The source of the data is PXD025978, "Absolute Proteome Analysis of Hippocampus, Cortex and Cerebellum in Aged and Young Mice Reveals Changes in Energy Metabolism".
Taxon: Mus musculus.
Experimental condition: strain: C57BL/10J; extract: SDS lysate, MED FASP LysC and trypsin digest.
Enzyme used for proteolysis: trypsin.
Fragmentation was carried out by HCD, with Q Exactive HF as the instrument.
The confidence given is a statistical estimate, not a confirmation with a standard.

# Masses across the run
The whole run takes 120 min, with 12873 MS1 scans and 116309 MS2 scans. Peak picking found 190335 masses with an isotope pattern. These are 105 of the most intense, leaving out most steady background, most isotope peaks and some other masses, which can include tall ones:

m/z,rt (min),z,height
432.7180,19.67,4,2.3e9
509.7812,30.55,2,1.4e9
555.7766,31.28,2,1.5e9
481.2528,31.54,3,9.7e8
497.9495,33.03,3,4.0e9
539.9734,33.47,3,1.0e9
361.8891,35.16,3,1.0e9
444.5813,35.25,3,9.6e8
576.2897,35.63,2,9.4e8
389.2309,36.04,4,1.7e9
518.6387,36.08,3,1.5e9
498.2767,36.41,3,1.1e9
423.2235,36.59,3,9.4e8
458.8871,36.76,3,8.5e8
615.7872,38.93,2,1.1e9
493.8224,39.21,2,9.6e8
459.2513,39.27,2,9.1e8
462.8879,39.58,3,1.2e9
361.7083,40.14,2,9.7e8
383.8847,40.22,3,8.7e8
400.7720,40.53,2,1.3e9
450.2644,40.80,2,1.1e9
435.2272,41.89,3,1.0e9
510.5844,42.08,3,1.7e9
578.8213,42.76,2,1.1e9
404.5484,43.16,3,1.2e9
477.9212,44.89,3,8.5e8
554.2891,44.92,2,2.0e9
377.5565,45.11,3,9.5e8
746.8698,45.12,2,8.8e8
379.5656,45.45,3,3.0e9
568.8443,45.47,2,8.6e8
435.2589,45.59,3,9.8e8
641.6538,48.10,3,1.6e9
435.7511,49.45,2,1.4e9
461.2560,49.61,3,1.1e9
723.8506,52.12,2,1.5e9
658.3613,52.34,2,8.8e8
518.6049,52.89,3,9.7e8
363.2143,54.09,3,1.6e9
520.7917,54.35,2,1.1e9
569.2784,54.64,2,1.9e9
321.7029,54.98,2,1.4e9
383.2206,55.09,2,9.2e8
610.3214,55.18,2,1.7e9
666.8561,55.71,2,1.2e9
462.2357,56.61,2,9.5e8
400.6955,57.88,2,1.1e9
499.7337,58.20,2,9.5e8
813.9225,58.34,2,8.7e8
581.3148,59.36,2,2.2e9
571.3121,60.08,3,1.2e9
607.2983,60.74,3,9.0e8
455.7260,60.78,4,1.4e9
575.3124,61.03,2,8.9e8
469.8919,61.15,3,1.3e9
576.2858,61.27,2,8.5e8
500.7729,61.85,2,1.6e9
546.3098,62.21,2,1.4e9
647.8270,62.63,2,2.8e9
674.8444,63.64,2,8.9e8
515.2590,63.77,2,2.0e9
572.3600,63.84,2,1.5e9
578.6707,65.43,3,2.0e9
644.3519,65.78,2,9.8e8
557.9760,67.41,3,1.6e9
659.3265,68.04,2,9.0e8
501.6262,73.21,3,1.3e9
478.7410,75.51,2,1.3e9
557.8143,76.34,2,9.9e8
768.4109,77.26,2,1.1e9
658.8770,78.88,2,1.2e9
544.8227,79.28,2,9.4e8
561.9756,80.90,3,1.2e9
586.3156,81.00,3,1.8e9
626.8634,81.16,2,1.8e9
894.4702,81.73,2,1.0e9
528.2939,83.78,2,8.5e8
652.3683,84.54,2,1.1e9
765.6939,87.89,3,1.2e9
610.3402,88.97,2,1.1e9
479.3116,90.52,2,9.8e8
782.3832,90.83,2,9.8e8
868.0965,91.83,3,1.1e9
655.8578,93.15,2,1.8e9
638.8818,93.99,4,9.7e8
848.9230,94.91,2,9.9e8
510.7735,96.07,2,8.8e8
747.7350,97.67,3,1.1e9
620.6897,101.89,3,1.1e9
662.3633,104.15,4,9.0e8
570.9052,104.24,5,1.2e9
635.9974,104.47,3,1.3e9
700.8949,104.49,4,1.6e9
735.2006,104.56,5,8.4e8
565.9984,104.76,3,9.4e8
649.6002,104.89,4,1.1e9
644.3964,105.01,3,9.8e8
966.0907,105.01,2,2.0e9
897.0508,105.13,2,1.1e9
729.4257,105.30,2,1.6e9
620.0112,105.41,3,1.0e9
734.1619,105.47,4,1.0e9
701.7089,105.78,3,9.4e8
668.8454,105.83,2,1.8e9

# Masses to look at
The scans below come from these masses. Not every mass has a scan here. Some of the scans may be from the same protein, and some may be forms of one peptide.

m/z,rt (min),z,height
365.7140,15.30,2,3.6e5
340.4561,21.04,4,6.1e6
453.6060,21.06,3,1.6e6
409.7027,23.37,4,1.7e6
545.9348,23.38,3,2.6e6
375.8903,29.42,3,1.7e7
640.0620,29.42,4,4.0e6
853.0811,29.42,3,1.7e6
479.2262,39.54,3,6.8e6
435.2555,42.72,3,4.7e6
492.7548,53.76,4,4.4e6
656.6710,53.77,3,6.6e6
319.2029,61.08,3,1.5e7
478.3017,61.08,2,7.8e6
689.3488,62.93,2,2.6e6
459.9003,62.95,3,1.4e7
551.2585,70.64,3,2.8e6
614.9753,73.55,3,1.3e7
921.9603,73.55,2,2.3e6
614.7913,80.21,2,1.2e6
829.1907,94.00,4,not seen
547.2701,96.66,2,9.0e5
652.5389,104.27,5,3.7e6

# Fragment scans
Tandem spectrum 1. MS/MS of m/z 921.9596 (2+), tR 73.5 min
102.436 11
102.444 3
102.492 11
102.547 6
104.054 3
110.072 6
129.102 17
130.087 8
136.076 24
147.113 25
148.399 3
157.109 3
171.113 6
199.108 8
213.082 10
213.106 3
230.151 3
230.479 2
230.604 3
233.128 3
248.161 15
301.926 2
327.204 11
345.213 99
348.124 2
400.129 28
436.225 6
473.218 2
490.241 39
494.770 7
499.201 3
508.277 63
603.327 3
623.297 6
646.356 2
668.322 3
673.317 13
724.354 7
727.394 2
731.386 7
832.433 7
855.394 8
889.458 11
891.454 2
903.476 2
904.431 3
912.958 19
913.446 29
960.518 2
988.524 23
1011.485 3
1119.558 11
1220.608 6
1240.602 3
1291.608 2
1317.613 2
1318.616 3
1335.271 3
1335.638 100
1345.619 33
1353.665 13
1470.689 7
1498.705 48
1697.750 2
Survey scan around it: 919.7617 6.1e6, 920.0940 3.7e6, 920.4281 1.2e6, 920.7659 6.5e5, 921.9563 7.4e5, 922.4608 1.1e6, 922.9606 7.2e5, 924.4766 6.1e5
Proposed peptide: RAFDLGATGVMTDYPTK [very high, 99%]
Fragment ions: 1335.638 = b13; 345.213 = y3; 508.277 = y4; 1498.705 = b14; 490.241 = b4; 913.446 = precursor-NH3²⁺; 147.113 = y1; 136.076 = imm Y; 988.524 = b10; 912.958 = precursor-H2O²⁺; 129.102 = y1-H2O; 248.161 = y2; 1353.665 = y13; 327.204 = y3-H2O; 889.458 = b9; 1119.558 = b11; 130.087 = y1-NH3; 199.108 = int PT; 855.394 = y7; 731.386 = b7; 832.433 = b8; 494.770 = b10²⁺; 724.354 = y6; 171.113 = int LG; 1220.608 = b12; 436.225 = b9-H2O²⁺; 1318.616 = b13-NH3; 603.327 = b5; 230.151 = y2-H2O; 104.054 = imm M; 1011.485 = y9; 668.322 = b13²⁺; 348.124 = int MTD; 473.218 = b4-NH3

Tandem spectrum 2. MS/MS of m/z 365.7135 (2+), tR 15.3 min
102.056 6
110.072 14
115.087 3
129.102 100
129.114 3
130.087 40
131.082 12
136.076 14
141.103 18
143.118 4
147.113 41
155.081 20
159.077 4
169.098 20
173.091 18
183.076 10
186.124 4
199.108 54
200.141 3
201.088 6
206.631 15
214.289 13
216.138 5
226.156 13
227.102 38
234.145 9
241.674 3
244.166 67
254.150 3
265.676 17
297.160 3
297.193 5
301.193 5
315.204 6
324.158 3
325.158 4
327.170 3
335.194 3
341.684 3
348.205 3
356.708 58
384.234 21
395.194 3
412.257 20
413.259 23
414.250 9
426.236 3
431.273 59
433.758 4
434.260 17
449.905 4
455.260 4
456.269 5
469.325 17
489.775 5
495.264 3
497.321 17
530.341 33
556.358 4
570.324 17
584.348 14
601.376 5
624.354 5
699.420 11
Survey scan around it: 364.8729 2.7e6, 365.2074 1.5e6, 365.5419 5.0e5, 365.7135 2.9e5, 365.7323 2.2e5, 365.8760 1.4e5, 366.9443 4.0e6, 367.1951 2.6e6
Proposed peptide: not identified

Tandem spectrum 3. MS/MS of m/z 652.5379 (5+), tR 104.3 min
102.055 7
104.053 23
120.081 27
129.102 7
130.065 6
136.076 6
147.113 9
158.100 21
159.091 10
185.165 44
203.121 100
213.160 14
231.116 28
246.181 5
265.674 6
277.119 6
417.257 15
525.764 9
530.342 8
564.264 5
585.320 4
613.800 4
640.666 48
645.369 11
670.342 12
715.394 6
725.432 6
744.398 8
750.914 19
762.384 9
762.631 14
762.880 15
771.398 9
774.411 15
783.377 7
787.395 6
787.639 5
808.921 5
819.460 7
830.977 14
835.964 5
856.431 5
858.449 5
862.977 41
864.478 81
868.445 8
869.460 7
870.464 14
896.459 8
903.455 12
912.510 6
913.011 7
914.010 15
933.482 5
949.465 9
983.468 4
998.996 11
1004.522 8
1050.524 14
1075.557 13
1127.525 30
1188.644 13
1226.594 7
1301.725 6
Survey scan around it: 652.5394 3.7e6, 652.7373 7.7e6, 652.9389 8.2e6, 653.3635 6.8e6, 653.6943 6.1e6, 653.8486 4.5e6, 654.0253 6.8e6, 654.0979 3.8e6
Proposed peptide: no peptide assigned
Seems to contain ions of: MVGGIAQIIAAQEEMLRK, charge 3, m/z 653.36; its peaks: 147.113 = y1; 231.116 = b2; 933.482 = y7; 1004.522 = y8; 1075.557 = y9; 1188.644 = y10; 1301.725 = y11

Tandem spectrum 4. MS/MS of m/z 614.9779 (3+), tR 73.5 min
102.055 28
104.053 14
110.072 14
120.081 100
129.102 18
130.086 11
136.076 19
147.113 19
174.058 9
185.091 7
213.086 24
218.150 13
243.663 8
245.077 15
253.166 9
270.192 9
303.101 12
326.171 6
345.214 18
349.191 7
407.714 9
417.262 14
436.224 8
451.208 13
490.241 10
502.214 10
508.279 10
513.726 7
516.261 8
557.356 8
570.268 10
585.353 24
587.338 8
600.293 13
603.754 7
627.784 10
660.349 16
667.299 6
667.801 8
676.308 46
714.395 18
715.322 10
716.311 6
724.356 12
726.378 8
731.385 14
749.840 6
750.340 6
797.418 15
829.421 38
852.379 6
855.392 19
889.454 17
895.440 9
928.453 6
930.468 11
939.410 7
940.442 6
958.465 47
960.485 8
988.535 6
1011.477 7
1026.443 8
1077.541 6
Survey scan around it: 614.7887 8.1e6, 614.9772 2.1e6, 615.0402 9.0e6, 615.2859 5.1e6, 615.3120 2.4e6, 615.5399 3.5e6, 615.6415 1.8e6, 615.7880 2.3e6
Same neutral mass as scan 1, at another charge and at about the same time. The peaks in common include that scan's b9, b10, y1, y3, y4, y6, y7 and y9.
Proposed peptide: RAFDLGATGVMTDYPTK [high, 90%]
Fragment ions: 120.081 = imm F; 136.076 = imm Y; 147.113 = y1; 855.392 = y7; 345.214 = y3; 129.102 = y1-H2O; 889.454 = b9; 660.349 = b6; 731.385 = b7; 104.053 = imm M; 724.356 = y6; 130.086 = y1-NH3; 508.279 = y4; 490.241 = b4; 407.714 = b8-H2O²⁺; 436.224 = b9-H2O²⁺; 1011.477 = y9; 988.535 = b10

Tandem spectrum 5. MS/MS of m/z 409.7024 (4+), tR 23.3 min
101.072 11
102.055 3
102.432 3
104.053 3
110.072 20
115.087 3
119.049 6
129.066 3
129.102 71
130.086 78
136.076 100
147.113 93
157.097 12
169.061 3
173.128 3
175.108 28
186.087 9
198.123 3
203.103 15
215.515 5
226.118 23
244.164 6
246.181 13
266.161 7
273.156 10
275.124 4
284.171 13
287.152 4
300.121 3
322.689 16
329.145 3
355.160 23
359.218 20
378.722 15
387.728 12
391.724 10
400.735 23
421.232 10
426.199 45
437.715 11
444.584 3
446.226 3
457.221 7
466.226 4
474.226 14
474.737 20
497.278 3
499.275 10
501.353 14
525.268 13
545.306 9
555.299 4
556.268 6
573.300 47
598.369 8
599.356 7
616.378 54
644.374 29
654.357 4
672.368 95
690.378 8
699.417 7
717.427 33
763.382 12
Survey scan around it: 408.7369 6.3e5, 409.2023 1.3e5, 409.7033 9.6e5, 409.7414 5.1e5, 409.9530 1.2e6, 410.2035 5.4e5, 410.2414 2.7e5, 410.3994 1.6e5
Proposed peptide: PQEAVYGQNDIHHK [very high, 99%]
Fragment ions: 136.076 = imm Y; 147.113 = y1; 130.086 = y1-NH3; 129.102 = y1-H2O; 426.199 = b4; 226.118 = b2; 355.160 = b3; 474.737 = y8²⁺; 110.072 = imm H; 284.171 = y2; 525.268 = b5; 763.382 = y6; 437.715 = y7-NH3²⁺; 101.072 = imm Q; 421.232 = y3; 186.087 = int GQ; 266.161 = y2-H2O; 556.268 = y9²⁺; 466.226 = y8-NH3²⁺; 275.124 = int HH; 198.123 = a2; 446.226 = y7²⁺; 102.055 = imm E; 329.145 = int QEA

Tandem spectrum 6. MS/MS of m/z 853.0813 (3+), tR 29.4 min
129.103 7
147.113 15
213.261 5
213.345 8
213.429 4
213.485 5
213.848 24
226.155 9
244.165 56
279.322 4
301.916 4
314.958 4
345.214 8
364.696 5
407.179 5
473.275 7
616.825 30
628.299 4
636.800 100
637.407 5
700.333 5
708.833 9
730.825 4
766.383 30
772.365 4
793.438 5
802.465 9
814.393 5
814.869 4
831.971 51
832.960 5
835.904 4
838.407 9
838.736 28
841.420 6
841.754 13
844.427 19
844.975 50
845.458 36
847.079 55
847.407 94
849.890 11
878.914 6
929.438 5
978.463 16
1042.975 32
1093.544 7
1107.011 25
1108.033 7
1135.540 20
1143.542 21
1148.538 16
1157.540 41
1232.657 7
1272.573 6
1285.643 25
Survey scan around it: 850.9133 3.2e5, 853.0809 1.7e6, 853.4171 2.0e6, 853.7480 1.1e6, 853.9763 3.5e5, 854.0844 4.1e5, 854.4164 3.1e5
Proposed peptide: RANRTEENVSDGSPNAGTVEQTPK [high, 90%]
Fragment ions: 636.800 = b11²⁺; 847.407 = precursor-NH3³⁺; 244.165 = y2; 847.079 = precursor-H2O³⁺; 1157.540 = b22²⁺; 1042.975 = b20²⁺; 1107.011 = b21²⁺; 1285.643 = y13; 1148.538 = b22-H2O²⁺; 978.463 = b19²⁺; 147.113 = y1; 849.890 = b16²⁺; 708.833 = b13²⁺; 226.155 = y2-H2O; 345.214 = y3; 129.103 = y1-H2O; 473.275 = y4; 364.696 = b6²⁺; 628.299 = b11-NH3²⁺

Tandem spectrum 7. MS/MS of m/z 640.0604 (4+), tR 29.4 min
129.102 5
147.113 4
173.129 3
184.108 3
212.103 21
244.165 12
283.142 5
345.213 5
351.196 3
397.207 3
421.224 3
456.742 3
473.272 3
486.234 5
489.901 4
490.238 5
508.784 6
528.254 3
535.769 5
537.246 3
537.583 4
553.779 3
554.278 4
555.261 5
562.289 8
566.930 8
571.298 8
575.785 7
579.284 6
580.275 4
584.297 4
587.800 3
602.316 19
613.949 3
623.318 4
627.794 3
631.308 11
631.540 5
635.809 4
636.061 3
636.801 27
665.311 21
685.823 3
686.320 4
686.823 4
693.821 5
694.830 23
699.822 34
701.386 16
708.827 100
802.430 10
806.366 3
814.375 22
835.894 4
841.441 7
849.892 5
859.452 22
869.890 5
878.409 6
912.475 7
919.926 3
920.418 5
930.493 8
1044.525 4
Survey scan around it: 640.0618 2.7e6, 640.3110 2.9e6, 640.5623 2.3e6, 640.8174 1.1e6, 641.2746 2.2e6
The same neutral mass as scan 6, in a different charge state and at about the same time. Shared peaks include scan 6's b11²⁺, b13²⁺, b16²⁺, y1, y2, y3 and y4.
Proposed peptide: RANRTEENVSDGSPNAGTVEQTPK [very high, 99%]
Fragment ions: 708.827 = b13²⁺; 699.822 = b13-H2O²⁺; 636.801 = b11²⁺; 859.452 = y8; 814.375 = b15²⁺; 212.103 = int PN; 665.311 = b12²⁺; 602.316 = y5; 701.386 = y6; 244.165 = y2; 802.430 = y7; 566.930 = b16³⁺; 930.493 = y9; 562.289 = y11-H2O²⁺; 571.298 = y11²⁺; 841.441 = y8-H2O; 912.475 = y9-H2O; 878.409 = b17²⁺; 579.284 = b10²⁺; 283.142 = int PNA; 535.769 = b9²⁺; 486.234 = b8²⁺; 869.890 = b17-NH3²⁺; 920.418 = b18-NH3²⁺; 849.892 = b16²⁺; 129.102 = y1-H2O; 345.213 = y3; 635.809 = precursor-NH3⁴⁺; 584.297 = y5-H2O; 1044.525 = y10; 147.113 = y1; 184.108 = int PN-CO; 627.794 = b11-H2O²⁺; 473.272 = y4; 421.224 = y8-H2O²⁺; 456.742 = y9-H2O²⁺; 351.196 = y6²⁺; 636.061 = precursor-NH3⁴⁺ iso1; 919.926 = b18-H2O²⁺

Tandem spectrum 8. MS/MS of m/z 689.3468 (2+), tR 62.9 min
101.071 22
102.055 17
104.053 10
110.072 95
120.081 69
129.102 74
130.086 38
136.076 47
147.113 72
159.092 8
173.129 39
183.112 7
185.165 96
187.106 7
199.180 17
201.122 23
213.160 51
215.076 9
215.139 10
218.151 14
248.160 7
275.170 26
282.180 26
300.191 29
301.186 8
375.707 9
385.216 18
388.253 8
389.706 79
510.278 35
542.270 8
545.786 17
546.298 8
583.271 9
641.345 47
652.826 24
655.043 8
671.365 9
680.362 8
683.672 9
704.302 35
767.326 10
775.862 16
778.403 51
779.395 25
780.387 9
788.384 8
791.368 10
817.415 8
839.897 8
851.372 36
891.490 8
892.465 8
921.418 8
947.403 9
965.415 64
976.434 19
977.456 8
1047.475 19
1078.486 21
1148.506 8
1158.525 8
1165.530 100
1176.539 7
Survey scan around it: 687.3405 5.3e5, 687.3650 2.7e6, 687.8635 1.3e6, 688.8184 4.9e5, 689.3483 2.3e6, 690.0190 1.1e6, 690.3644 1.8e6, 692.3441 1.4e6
Proposed peptide: VLSLNFSECHTK [very high, 99%]
Fragment ions: 1165.530 = y10; 185.165 = a2; 110.072 = imm H; 129.102 = y1-H2O; 147.113 = y1; 120.081 = imm F; 965.415 = y8; 213.160 = b2; 173.129 = int LS-CO; 130.086 = y1-NH3; 851.372 = y7; 704.302 = y6; 300.191 = b3; 282.180 = b3-H2O; 201.122 = int LS; 385.216 = y3; 102.055 = imm E; 947.403 = y8-H2O; 583.271 = y10²⁺; 1148.506 = y10-NH3; 183.112 = int LS-H2O; 248.160 = y2

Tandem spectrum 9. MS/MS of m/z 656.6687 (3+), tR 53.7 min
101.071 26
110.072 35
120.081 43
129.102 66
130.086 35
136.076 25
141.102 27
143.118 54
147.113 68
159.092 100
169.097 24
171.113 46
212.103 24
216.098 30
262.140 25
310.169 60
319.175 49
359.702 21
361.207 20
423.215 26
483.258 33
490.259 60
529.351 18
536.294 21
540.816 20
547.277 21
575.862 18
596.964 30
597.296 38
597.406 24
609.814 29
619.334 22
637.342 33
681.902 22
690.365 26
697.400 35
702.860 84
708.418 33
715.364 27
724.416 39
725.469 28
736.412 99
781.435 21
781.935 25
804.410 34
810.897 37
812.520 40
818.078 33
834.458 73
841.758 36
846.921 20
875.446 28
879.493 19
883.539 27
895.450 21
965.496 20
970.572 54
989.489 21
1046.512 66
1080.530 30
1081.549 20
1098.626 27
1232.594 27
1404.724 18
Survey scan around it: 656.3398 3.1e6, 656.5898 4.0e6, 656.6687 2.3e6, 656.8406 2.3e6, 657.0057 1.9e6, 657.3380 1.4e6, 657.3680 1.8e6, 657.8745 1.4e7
Proposed peptide: REHLTVWGNANSEIVDK [very high, 99%]
Fragment ions: 159.092 = imm W; 736.412 = b6; 147.113 = y1; 1046.512 = y10; 129.102 = y1-H2O; 490.259 = b8²⁺; 310.169 = b5-H2O²⁺; 319.175 = b5²⁺; 110.072 = imm H; 130.086 = y1-NH3; 804.410 = y7; 708.418 = a6; 637.342 = b5; 875.446 = y8; 1232.594 = y11; 690.365 = y6; 423.215 = b3; 262.140 = y2; 619.334 = b5-H2O; 359.702 = b6-H2O²⁺; 536.294 = b4; 547.277 = b9²⁺; 989.489 = y9; 361.207 = y3

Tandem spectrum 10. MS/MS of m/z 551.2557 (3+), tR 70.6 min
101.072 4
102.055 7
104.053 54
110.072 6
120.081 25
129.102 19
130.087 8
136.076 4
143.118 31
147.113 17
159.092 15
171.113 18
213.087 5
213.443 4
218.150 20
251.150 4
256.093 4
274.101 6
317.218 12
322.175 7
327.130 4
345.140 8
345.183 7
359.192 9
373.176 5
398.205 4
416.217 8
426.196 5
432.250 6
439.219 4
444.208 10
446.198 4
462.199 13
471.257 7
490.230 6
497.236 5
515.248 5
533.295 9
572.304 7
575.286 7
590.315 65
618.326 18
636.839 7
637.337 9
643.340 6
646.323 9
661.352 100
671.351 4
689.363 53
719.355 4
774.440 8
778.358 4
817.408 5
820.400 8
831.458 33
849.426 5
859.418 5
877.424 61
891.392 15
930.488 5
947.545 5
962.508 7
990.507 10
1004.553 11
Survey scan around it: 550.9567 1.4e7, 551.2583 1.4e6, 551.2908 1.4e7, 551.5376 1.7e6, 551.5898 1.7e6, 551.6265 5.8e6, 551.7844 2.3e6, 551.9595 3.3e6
Proposed peptide: NFRVSDGDWICPDK [high, 90%]
Fragment ions: 120.081 = imm F; 129.102 = y1-H2O; 147.113 = y1; 159.092 = imm W; 891.392 = b8; 462.199 = y4; 359.192 = y3; 130.087 = y1-NH3; 575.286 = y5; 446.198 = b8²⁺; 719.355 = b6

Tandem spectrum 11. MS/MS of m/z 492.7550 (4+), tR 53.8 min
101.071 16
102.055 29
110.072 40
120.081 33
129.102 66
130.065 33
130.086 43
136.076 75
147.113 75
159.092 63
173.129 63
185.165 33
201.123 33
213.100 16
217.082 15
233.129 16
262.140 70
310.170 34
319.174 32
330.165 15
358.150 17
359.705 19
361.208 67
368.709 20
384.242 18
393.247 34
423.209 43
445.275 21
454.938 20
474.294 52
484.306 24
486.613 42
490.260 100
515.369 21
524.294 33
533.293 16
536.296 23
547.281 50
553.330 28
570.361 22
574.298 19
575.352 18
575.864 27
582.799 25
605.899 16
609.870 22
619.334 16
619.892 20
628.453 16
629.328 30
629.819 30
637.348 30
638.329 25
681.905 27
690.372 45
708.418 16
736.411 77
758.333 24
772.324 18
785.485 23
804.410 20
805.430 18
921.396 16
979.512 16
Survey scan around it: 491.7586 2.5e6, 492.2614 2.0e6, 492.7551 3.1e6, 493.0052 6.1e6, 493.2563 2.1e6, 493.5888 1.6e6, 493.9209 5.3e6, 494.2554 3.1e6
The same neutral mass as scan 9, in a different charge state and at about the same time. Shared peaks include scan 9's b6, b8²⁺, b9²⁺, y1, y2, y3, y6 and y7.
Proposed peptide: REHLTVWGNANSEIVDK [very high, 99%]
Fragment ions: 490.260 = b8²⁺; 736.411 = b6; 147.113 = y1; 262.140 = y2; 361.208 = y3; 129.102 = y1-H2O; 173.129 = int TV-CO; 159.092 = imm W; 474.294 = y4; 547.281 = b9²⁺; 690.372 = y6; 130.086 = y1-NH3; 423.209 = b3; 110.072 = imm H; 310.170 = b5-H2O²⁺; 201.123 = int TV; 319.174 = b5²⁺; 637.348 = b5; 102.055 = imm E; 582.799 = b10²⁺; 536.296 = b4; 368.709 = b6²⁺; 804.410 = y7; 359.705 = b6-H2O²⁺; 358.150 = int WGN; 979.512 = b8; 708.418 = a6; 619.334 = b5-H2O; 217.082 = int SE; 330.165 = int SEI

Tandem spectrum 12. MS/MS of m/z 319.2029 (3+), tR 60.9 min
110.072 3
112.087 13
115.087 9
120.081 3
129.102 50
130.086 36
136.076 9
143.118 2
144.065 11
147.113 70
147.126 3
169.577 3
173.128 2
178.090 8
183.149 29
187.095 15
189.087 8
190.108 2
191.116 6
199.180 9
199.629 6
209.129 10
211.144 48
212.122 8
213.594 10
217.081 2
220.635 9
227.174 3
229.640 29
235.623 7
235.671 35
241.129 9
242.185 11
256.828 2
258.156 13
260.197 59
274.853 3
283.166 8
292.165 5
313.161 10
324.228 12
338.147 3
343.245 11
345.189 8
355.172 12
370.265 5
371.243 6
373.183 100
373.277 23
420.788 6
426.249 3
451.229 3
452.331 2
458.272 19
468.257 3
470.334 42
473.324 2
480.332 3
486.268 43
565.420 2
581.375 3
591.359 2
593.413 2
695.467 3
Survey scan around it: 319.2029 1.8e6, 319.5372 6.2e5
Proposed peptide: DTRIPLLK [very high, 99%]
Fragment ions: 373.183 = b3; 147.113 = y1; 260.197 = y2; 129.102 = y1-H2O; 211.144 = int IP; 486.268 = b4; 470.334 = y4; 130.086 = y1-NH3; 235.671 = y4²⁺; 183.149 = int IP-CO; 373.277 = y3; 458.272 = a4; 187.095 = b3²⁺; 258.156 = int TR; 112.087 = imm R-NH3; 355.172 = b3-H2O; 324.228 = int IPL; 242.185 = y2-H2O; 199.180 = int LL-CO; 345.189 = a3; 189.087 = a2; 178.090 = b3-H2O²⁺; 420.788 = y7²⁺; 371.243 = int TRI; 370.265 = y6²⁺; 292.165 = b5²⁺; 468.257 = b4-H2O; 480.332 = int RIPL; 227.174 = int LL; 217.081 = b2

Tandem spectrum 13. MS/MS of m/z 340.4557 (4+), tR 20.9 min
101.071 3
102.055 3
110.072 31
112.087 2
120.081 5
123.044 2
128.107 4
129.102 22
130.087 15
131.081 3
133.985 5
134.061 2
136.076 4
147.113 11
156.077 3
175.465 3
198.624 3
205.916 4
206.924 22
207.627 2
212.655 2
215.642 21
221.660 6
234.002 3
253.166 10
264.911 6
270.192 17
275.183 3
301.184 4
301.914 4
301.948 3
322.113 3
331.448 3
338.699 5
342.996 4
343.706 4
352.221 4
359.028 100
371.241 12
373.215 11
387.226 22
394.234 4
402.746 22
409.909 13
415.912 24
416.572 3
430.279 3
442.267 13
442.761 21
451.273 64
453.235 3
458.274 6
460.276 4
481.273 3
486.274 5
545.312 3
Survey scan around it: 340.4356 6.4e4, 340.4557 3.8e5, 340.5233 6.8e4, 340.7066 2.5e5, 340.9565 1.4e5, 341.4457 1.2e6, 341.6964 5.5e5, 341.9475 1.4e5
Proposed peptide: IRTSPTFRRPK [very high, 99%]
Fragment ions: 451.273 = y7²⁺; 415.912 = y10³⁺; 129.102 = y1-H2O; 402.746 = y6²⁺; 442.761 = y7-NH3²⁺; 270.192 = b2; 130.087 = y1-NH3; 442.267 = y7-H2O²⁺; 371.241 = b3; 147.113 = y1; 253.166 = b2-NH3; 458.274 = b4; 120.081 = imm F; 486.274 = y8-NH3²⁺; 343.706 = y5-NH3²⁺; 394.234 = y6-NH3²⁺; 301.184 = y7³⁺; 352.221 = y5²⁺; 460.276 = int FRR; 545.312 = y9²⁺; 430.279 = a4; 112.087 = imm R-NH3

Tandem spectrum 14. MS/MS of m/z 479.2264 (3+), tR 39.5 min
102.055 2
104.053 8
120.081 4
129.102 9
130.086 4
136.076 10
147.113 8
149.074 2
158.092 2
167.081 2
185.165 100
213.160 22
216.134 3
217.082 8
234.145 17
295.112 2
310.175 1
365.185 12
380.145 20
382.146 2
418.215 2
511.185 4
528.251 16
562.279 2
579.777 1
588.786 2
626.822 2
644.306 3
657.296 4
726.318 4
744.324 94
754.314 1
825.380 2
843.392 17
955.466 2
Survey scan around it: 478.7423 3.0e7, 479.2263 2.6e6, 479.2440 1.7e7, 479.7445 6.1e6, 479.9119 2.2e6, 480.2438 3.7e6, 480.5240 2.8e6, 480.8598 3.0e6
Proposed peptide: no reliable match
Seems to contain ions of: LVSEYMSK, charge 2, m/z 478.74; its peaks: 147.113 = y1; 213.160 = b2; 234.145 = y2; 365.185 = y3; 528.251 = y4; 657.296 = y5; 744.324 = y6; 843.392 = y7

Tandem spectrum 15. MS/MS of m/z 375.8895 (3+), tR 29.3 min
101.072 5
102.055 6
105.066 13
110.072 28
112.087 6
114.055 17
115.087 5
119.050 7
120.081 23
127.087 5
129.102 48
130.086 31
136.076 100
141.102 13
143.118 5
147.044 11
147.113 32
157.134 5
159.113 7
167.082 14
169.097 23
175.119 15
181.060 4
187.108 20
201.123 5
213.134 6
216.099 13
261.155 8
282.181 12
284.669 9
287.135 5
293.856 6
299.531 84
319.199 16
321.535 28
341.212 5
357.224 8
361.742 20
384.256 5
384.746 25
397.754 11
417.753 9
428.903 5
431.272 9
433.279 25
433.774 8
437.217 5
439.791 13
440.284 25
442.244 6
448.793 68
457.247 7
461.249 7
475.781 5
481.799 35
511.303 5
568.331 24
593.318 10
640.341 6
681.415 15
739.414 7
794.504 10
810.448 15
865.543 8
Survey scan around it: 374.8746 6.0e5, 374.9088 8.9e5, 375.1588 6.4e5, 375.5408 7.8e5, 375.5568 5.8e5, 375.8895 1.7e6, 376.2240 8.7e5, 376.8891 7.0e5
Proposed peptide: YPALLHQRK [very high, 99%]
Fragment ions: 136.076 = imm Y; 129.102 = y1-H2O; 481.799 = y8²⁺; 147.113 = y1; 130.086 = y1-NH3; 110.072 = imm H; 321.535 = y8³⁺; 568.331 = y4; 681.415 = y5; 282.181 = int PAL; 397.754 = y6²⁺; 794.504 = y6; 284.669 = y4²⁺; 431.272 = y3; 865.543 = y7; 112.087 = imm R-NH3; 341.212 = y5²⁺; 101.072 = imm Q

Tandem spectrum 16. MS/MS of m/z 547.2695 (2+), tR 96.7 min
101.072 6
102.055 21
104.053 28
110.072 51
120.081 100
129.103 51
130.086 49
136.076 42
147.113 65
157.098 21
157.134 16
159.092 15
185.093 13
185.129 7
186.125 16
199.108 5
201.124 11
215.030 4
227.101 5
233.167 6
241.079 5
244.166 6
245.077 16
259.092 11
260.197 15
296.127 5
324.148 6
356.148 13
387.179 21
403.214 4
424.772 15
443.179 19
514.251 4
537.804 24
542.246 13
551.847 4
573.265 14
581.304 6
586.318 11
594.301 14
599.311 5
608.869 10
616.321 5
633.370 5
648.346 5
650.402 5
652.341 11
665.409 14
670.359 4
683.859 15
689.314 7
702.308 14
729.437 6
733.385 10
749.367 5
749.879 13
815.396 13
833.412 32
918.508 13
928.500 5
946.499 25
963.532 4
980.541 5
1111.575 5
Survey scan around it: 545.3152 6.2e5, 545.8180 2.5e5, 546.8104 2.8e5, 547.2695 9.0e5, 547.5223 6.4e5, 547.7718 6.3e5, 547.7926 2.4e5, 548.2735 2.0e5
Proposed peptide: unknown

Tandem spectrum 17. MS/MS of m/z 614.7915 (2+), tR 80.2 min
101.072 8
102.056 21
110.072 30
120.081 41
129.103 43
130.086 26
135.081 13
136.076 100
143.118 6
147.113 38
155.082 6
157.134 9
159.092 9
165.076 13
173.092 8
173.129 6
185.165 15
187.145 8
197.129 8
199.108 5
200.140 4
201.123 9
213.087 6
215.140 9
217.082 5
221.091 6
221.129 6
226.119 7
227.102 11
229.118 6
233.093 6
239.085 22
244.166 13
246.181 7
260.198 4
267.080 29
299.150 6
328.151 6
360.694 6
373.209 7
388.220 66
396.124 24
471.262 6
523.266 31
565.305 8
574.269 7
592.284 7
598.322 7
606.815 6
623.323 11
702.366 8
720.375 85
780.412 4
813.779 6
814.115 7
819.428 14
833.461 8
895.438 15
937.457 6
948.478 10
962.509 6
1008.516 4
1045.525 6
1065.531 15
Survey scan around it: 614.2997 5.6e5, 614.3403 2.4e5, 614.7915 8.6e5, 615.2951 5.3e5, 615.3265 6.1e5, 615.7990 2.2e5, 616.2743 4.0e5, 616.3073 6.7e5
Proposed peptide: YCELPPYLCK [very high, 99%]
Fragment ions: 136.076 = imm Y; 720.375 = y6; 129.103 = y1-H2O; 147.113 = y1; 267.080 = b2; 130.086 = y1-NH3; 396.124 = b3; 239.085 = a2; 102.056 = imm E; 623.323 = y5; 833.461 = y7; 574.269 = int PPYLC; 962.509 = y8; 471.262 = int LPPY; 360.694 = y6²⁺; 233.093 = y2-NH3

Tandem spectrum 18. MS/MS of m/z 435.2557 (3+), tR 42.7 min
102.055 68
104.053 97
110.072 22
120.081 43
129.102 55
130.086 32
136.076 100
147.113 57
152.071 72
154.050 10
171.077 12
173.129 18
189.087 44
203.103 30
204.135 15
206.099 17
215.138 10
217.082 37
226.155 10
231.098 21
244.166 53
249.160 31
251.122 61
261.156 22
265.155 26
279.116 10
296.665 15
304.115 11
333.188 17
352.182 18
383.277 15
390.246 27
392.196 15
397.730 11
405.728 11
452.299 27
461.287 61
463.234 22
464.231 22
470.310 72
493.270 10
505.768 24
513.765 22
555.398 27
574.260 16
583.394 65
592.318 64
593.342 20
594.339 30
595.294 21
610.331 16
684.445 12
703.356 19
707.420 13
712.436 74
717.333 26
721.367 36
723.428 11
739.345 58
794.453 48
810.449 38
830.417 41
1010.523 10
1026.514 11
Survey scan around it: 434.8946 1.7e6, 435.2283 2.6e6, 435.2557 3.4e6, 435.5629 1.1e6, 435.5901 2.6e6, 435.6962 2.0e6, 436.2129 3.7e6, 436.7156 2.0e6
Proposed peptide: RILSLEMASRK [very high, 99%]
Fragment ions: 104.053 = imm M; 712.436 = b6; 470.310 = b4; 102.055 = imm E; 583.394 = b5; 461.287 = y4; 147.113 = y1; 129.102 = y1-H2O; 721.367 = y6; 130.086 = y1-NH3; 555.398 = a5; 390.246 = y3; 452.299 = b4-H2O; 703.356 = y6-H2O; 352.182 = y6-H2O²⁺; 383.277 = b3; 296.665 = y5²⁺; 684.445 = a6
Likely co-fragmented peptide: MFEAMGGK, charge 2, m/z 435.70; its peaks: 204.135 = y2; 261.156 = y3; 279.116 = b2; 392.196 = y4; 463.234 = y5; 739.345 = y7

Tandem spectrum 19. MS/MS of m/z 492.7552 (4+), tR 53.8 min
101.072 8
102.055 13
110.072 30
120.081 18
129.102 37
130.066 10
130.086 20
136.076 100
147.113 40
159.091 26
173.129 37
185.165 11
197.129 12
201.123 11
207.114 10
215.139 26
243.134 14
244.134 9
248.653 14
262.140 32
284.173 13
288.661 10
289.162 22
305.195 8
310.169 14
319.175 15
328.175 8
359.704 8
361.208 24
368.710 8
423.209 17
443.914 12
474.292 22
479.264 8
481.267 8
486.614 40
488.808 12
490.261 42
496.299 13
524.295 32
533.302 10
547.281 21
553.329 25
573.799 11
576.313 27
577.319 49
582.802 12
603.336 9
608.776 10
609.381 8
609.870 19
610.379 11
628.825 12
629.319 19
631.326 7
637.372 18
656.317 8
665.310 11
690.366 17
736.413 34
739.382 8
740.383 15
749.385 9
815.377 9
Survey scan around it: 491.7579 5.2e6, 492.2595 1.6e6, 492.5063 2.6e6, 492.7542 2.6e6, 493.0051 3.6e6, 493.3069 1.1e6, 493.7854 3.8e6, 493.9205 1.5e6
Same precursor as scan 11 and at about the same time. Recurring here: scan 11's b8²⁺, b9²⁺, b10²⁺, y1, y2, y3, y4 and y6.
Proposed peptide: REHLTVWGNANSEIVDK [very high, 99%]
Fragment ions: 490.261 = b8²⁺; 147.113 = y1; 129.102 = y1-H2O; 736.413 = b6; 262.140 = y2; 110.072 = imm H; 159.091 = imm W; 361.208 = y3; 474.292 = y4; 547.281 = b9²⁺; 130.086 = y1-NH3; 690.366 = y6; 423.209 = b3; 319.175 = b5²⁺; 310.169 = b5-H2O²⁺; 102.055 = imm E; 582.802 = b10²⁺; 573.799 = b10-H2O²⁺; 603.336 = y5; 368.710 = b6²⁺; 359.704 = b6-H2O²⁺

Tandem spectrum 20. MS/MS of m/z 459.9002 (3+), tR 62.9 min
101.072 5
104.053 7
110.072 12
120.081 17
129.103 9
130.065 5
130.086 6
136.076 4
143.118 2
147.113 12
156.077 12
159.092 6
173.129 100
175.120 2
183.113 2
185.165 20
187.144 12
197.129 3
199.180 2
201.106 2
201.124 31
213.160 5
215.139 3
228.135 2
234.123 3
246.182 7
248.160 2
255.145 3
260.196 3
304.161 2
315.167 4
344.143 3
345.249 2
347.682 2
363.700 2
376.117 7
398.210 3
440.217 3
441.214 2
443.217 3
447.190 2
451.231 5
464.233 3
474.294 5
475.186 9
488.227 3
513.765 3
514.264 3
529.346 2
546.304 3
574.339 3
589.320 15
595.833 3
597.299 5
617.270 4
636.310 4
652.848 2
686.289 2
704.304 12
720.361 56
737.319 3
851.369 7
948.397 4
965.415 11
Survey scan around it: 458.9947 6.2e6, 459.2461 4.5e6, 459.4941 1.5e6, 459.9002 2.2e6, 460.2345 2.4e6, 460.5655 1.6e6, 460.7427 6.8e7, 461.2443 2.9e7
Same neutral mass as scan 8, at another charge and at about the same time. The peaks in common include scan 8's b2, y1, y2, y6, y7 and y8.
Proposed peptide: VLSLNFSECHTK [very high, 99%]
Fragment ions: 185.165 = a2; 120.081 = imm F; 704.304 = y6; 147.113 = y1; 110.072 = imm H; 965.415 = y8; 129.103 = y1-H2O; 851.369 = y7; 130.086 = y1-NH3; 213.160 = b2; 315.167 = int SLN; 617.270 = y5; 344.143 = y6-NH3²⁺; 488.227 = y4; 686.289 = y6-H2O; 248.160 = y2
Likely co-fragmented peptide: SLMDEVVK, charge 2, m/z 460.74; its peaks: 201.124 = b2; 246.182 = y2; 345.249 = y3; 447.190 = b4; 474.294 = y4; 589.320 = y5; 720.361 = y6

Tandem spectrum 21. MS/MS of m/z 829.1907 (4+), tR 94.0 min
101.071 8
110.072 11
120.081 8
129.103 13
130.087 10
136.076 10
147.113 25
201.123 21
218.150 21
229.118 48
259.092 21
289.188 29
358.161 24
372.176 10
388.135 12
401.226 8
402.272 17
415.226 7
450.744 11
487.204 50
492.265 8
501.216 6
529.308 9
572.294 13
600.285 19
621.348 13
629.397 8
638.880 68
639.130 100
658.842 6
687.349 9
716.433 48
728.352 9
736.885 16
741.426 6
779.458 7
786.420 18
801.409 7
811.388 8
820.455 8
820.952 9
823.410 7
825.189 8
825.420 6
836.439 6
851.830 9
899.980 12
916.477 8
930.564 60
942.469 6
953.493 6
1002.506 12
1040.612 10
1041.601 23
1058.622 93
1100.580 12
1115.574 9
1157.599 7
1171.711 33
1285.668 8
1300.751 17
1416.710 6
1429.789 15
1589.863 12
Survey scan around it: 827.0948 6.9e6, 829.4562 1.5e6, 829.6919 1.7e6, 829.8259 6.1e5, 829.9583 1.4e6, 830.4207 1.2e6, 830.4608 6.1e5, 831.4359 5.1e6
Proposed peptide: IRHVDAHATLSDGVVVQVMGLLSNSGQPERK [very high, 99%]
Fragment ions: 147.113 = y1; 786.420 = b15²⁺; 736.885 = b14²⁺; 621.348 = b5; 129.103 = y1-H2O; 1002.506 = y9; 899.980 = b17²⁺; 1100.580 = y21²⁺; 110.072 = imm H; 450.744 = b8²⁺; 130.087 = y1-NH3; 1115.574 = y10; 687.349 = b13²⁺; 529.308 = y4; 492.265 = b9-H2O²⁺; 401.226 = b11³⁺; 1285.668 = y12; 101.071 = imm Q; 415.226 = b7²⁺; 801.409 = y7; 658.842 = b12²⁺; 1416.710 = y13

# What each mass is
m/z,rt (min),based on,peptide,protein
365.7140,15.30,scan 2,unassigned,-
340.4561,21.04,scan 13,IRTSPTFRRPK,Rpl23a
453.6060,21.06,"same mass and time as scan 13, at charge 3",IRTSPTFRRPK,Rpl23a
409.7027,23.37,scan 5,PQEAVYGQNDIHHK,G3bp2
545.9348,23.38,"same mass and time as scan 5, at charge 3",PQEAVYGQNDIHHK,G3bp2
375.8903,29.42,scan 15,YPALLHQRK,Gdpd1
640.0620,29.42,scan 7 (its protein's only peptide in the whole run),RANRTEENVSDGSPNAGTVEQTPK,Cdkn1b (rests on one peptide)
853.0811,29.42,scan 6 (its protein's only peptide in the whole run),RANRTEENVSDGSPNAGTVEQTPK,Cdkn1b (rests on one peptide)
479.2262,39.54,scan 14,unassigned,-
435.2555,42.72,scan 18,RILSLEMASRK,Mrps15
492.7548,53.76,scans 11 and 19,REHLTVWGNANSEIVDK,Gdpd1
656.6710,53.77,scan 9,REHLTVWGNANSEIVDK,Gdpd1
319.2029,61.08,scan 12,DTRIPLLK,Gdpd1
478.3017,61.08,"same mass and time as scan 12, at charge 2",DTRIPLLK,Gdpd1
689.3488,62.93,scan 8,VLSLNFSECHTK,G3bp2
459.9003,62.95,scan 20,VLSLNFSECHTK,G3bp2
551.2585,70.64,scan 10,NFRVSDGDWICPDK,Zranb2
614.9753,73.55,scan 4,RAFDLGATGVMTDYPTK,Gdpd1
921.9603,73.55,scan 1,RAFDLGATGVMTDYPTK,Gdpd1
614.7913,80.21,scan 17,YCELPPYLCK,Gdpd1
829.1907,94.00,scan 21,IRHVDAHATLSDGVVVQVMGLLSNSGQPERK,G3bp2
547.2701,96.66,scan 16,unassigned,-
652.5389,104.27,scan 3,unassigned,-

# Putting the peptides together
- Scans 1, 4, 9, 11, 12, 15, 17 and 19: 5 peptides of Lysophospholipase D GDPD1 (Gdpd1, Q9CRY7). These scans cover residues 26-34, 106-115, 130-137, 172-188 and 288-304 of its 314 residues.
- Scans 5, 8, 20 and 21: 3 peptides of Ras GTPase-activating protein-binding protein 2 (G3bp2, P97379). These scans cover residues 51-107 of its 482 residues.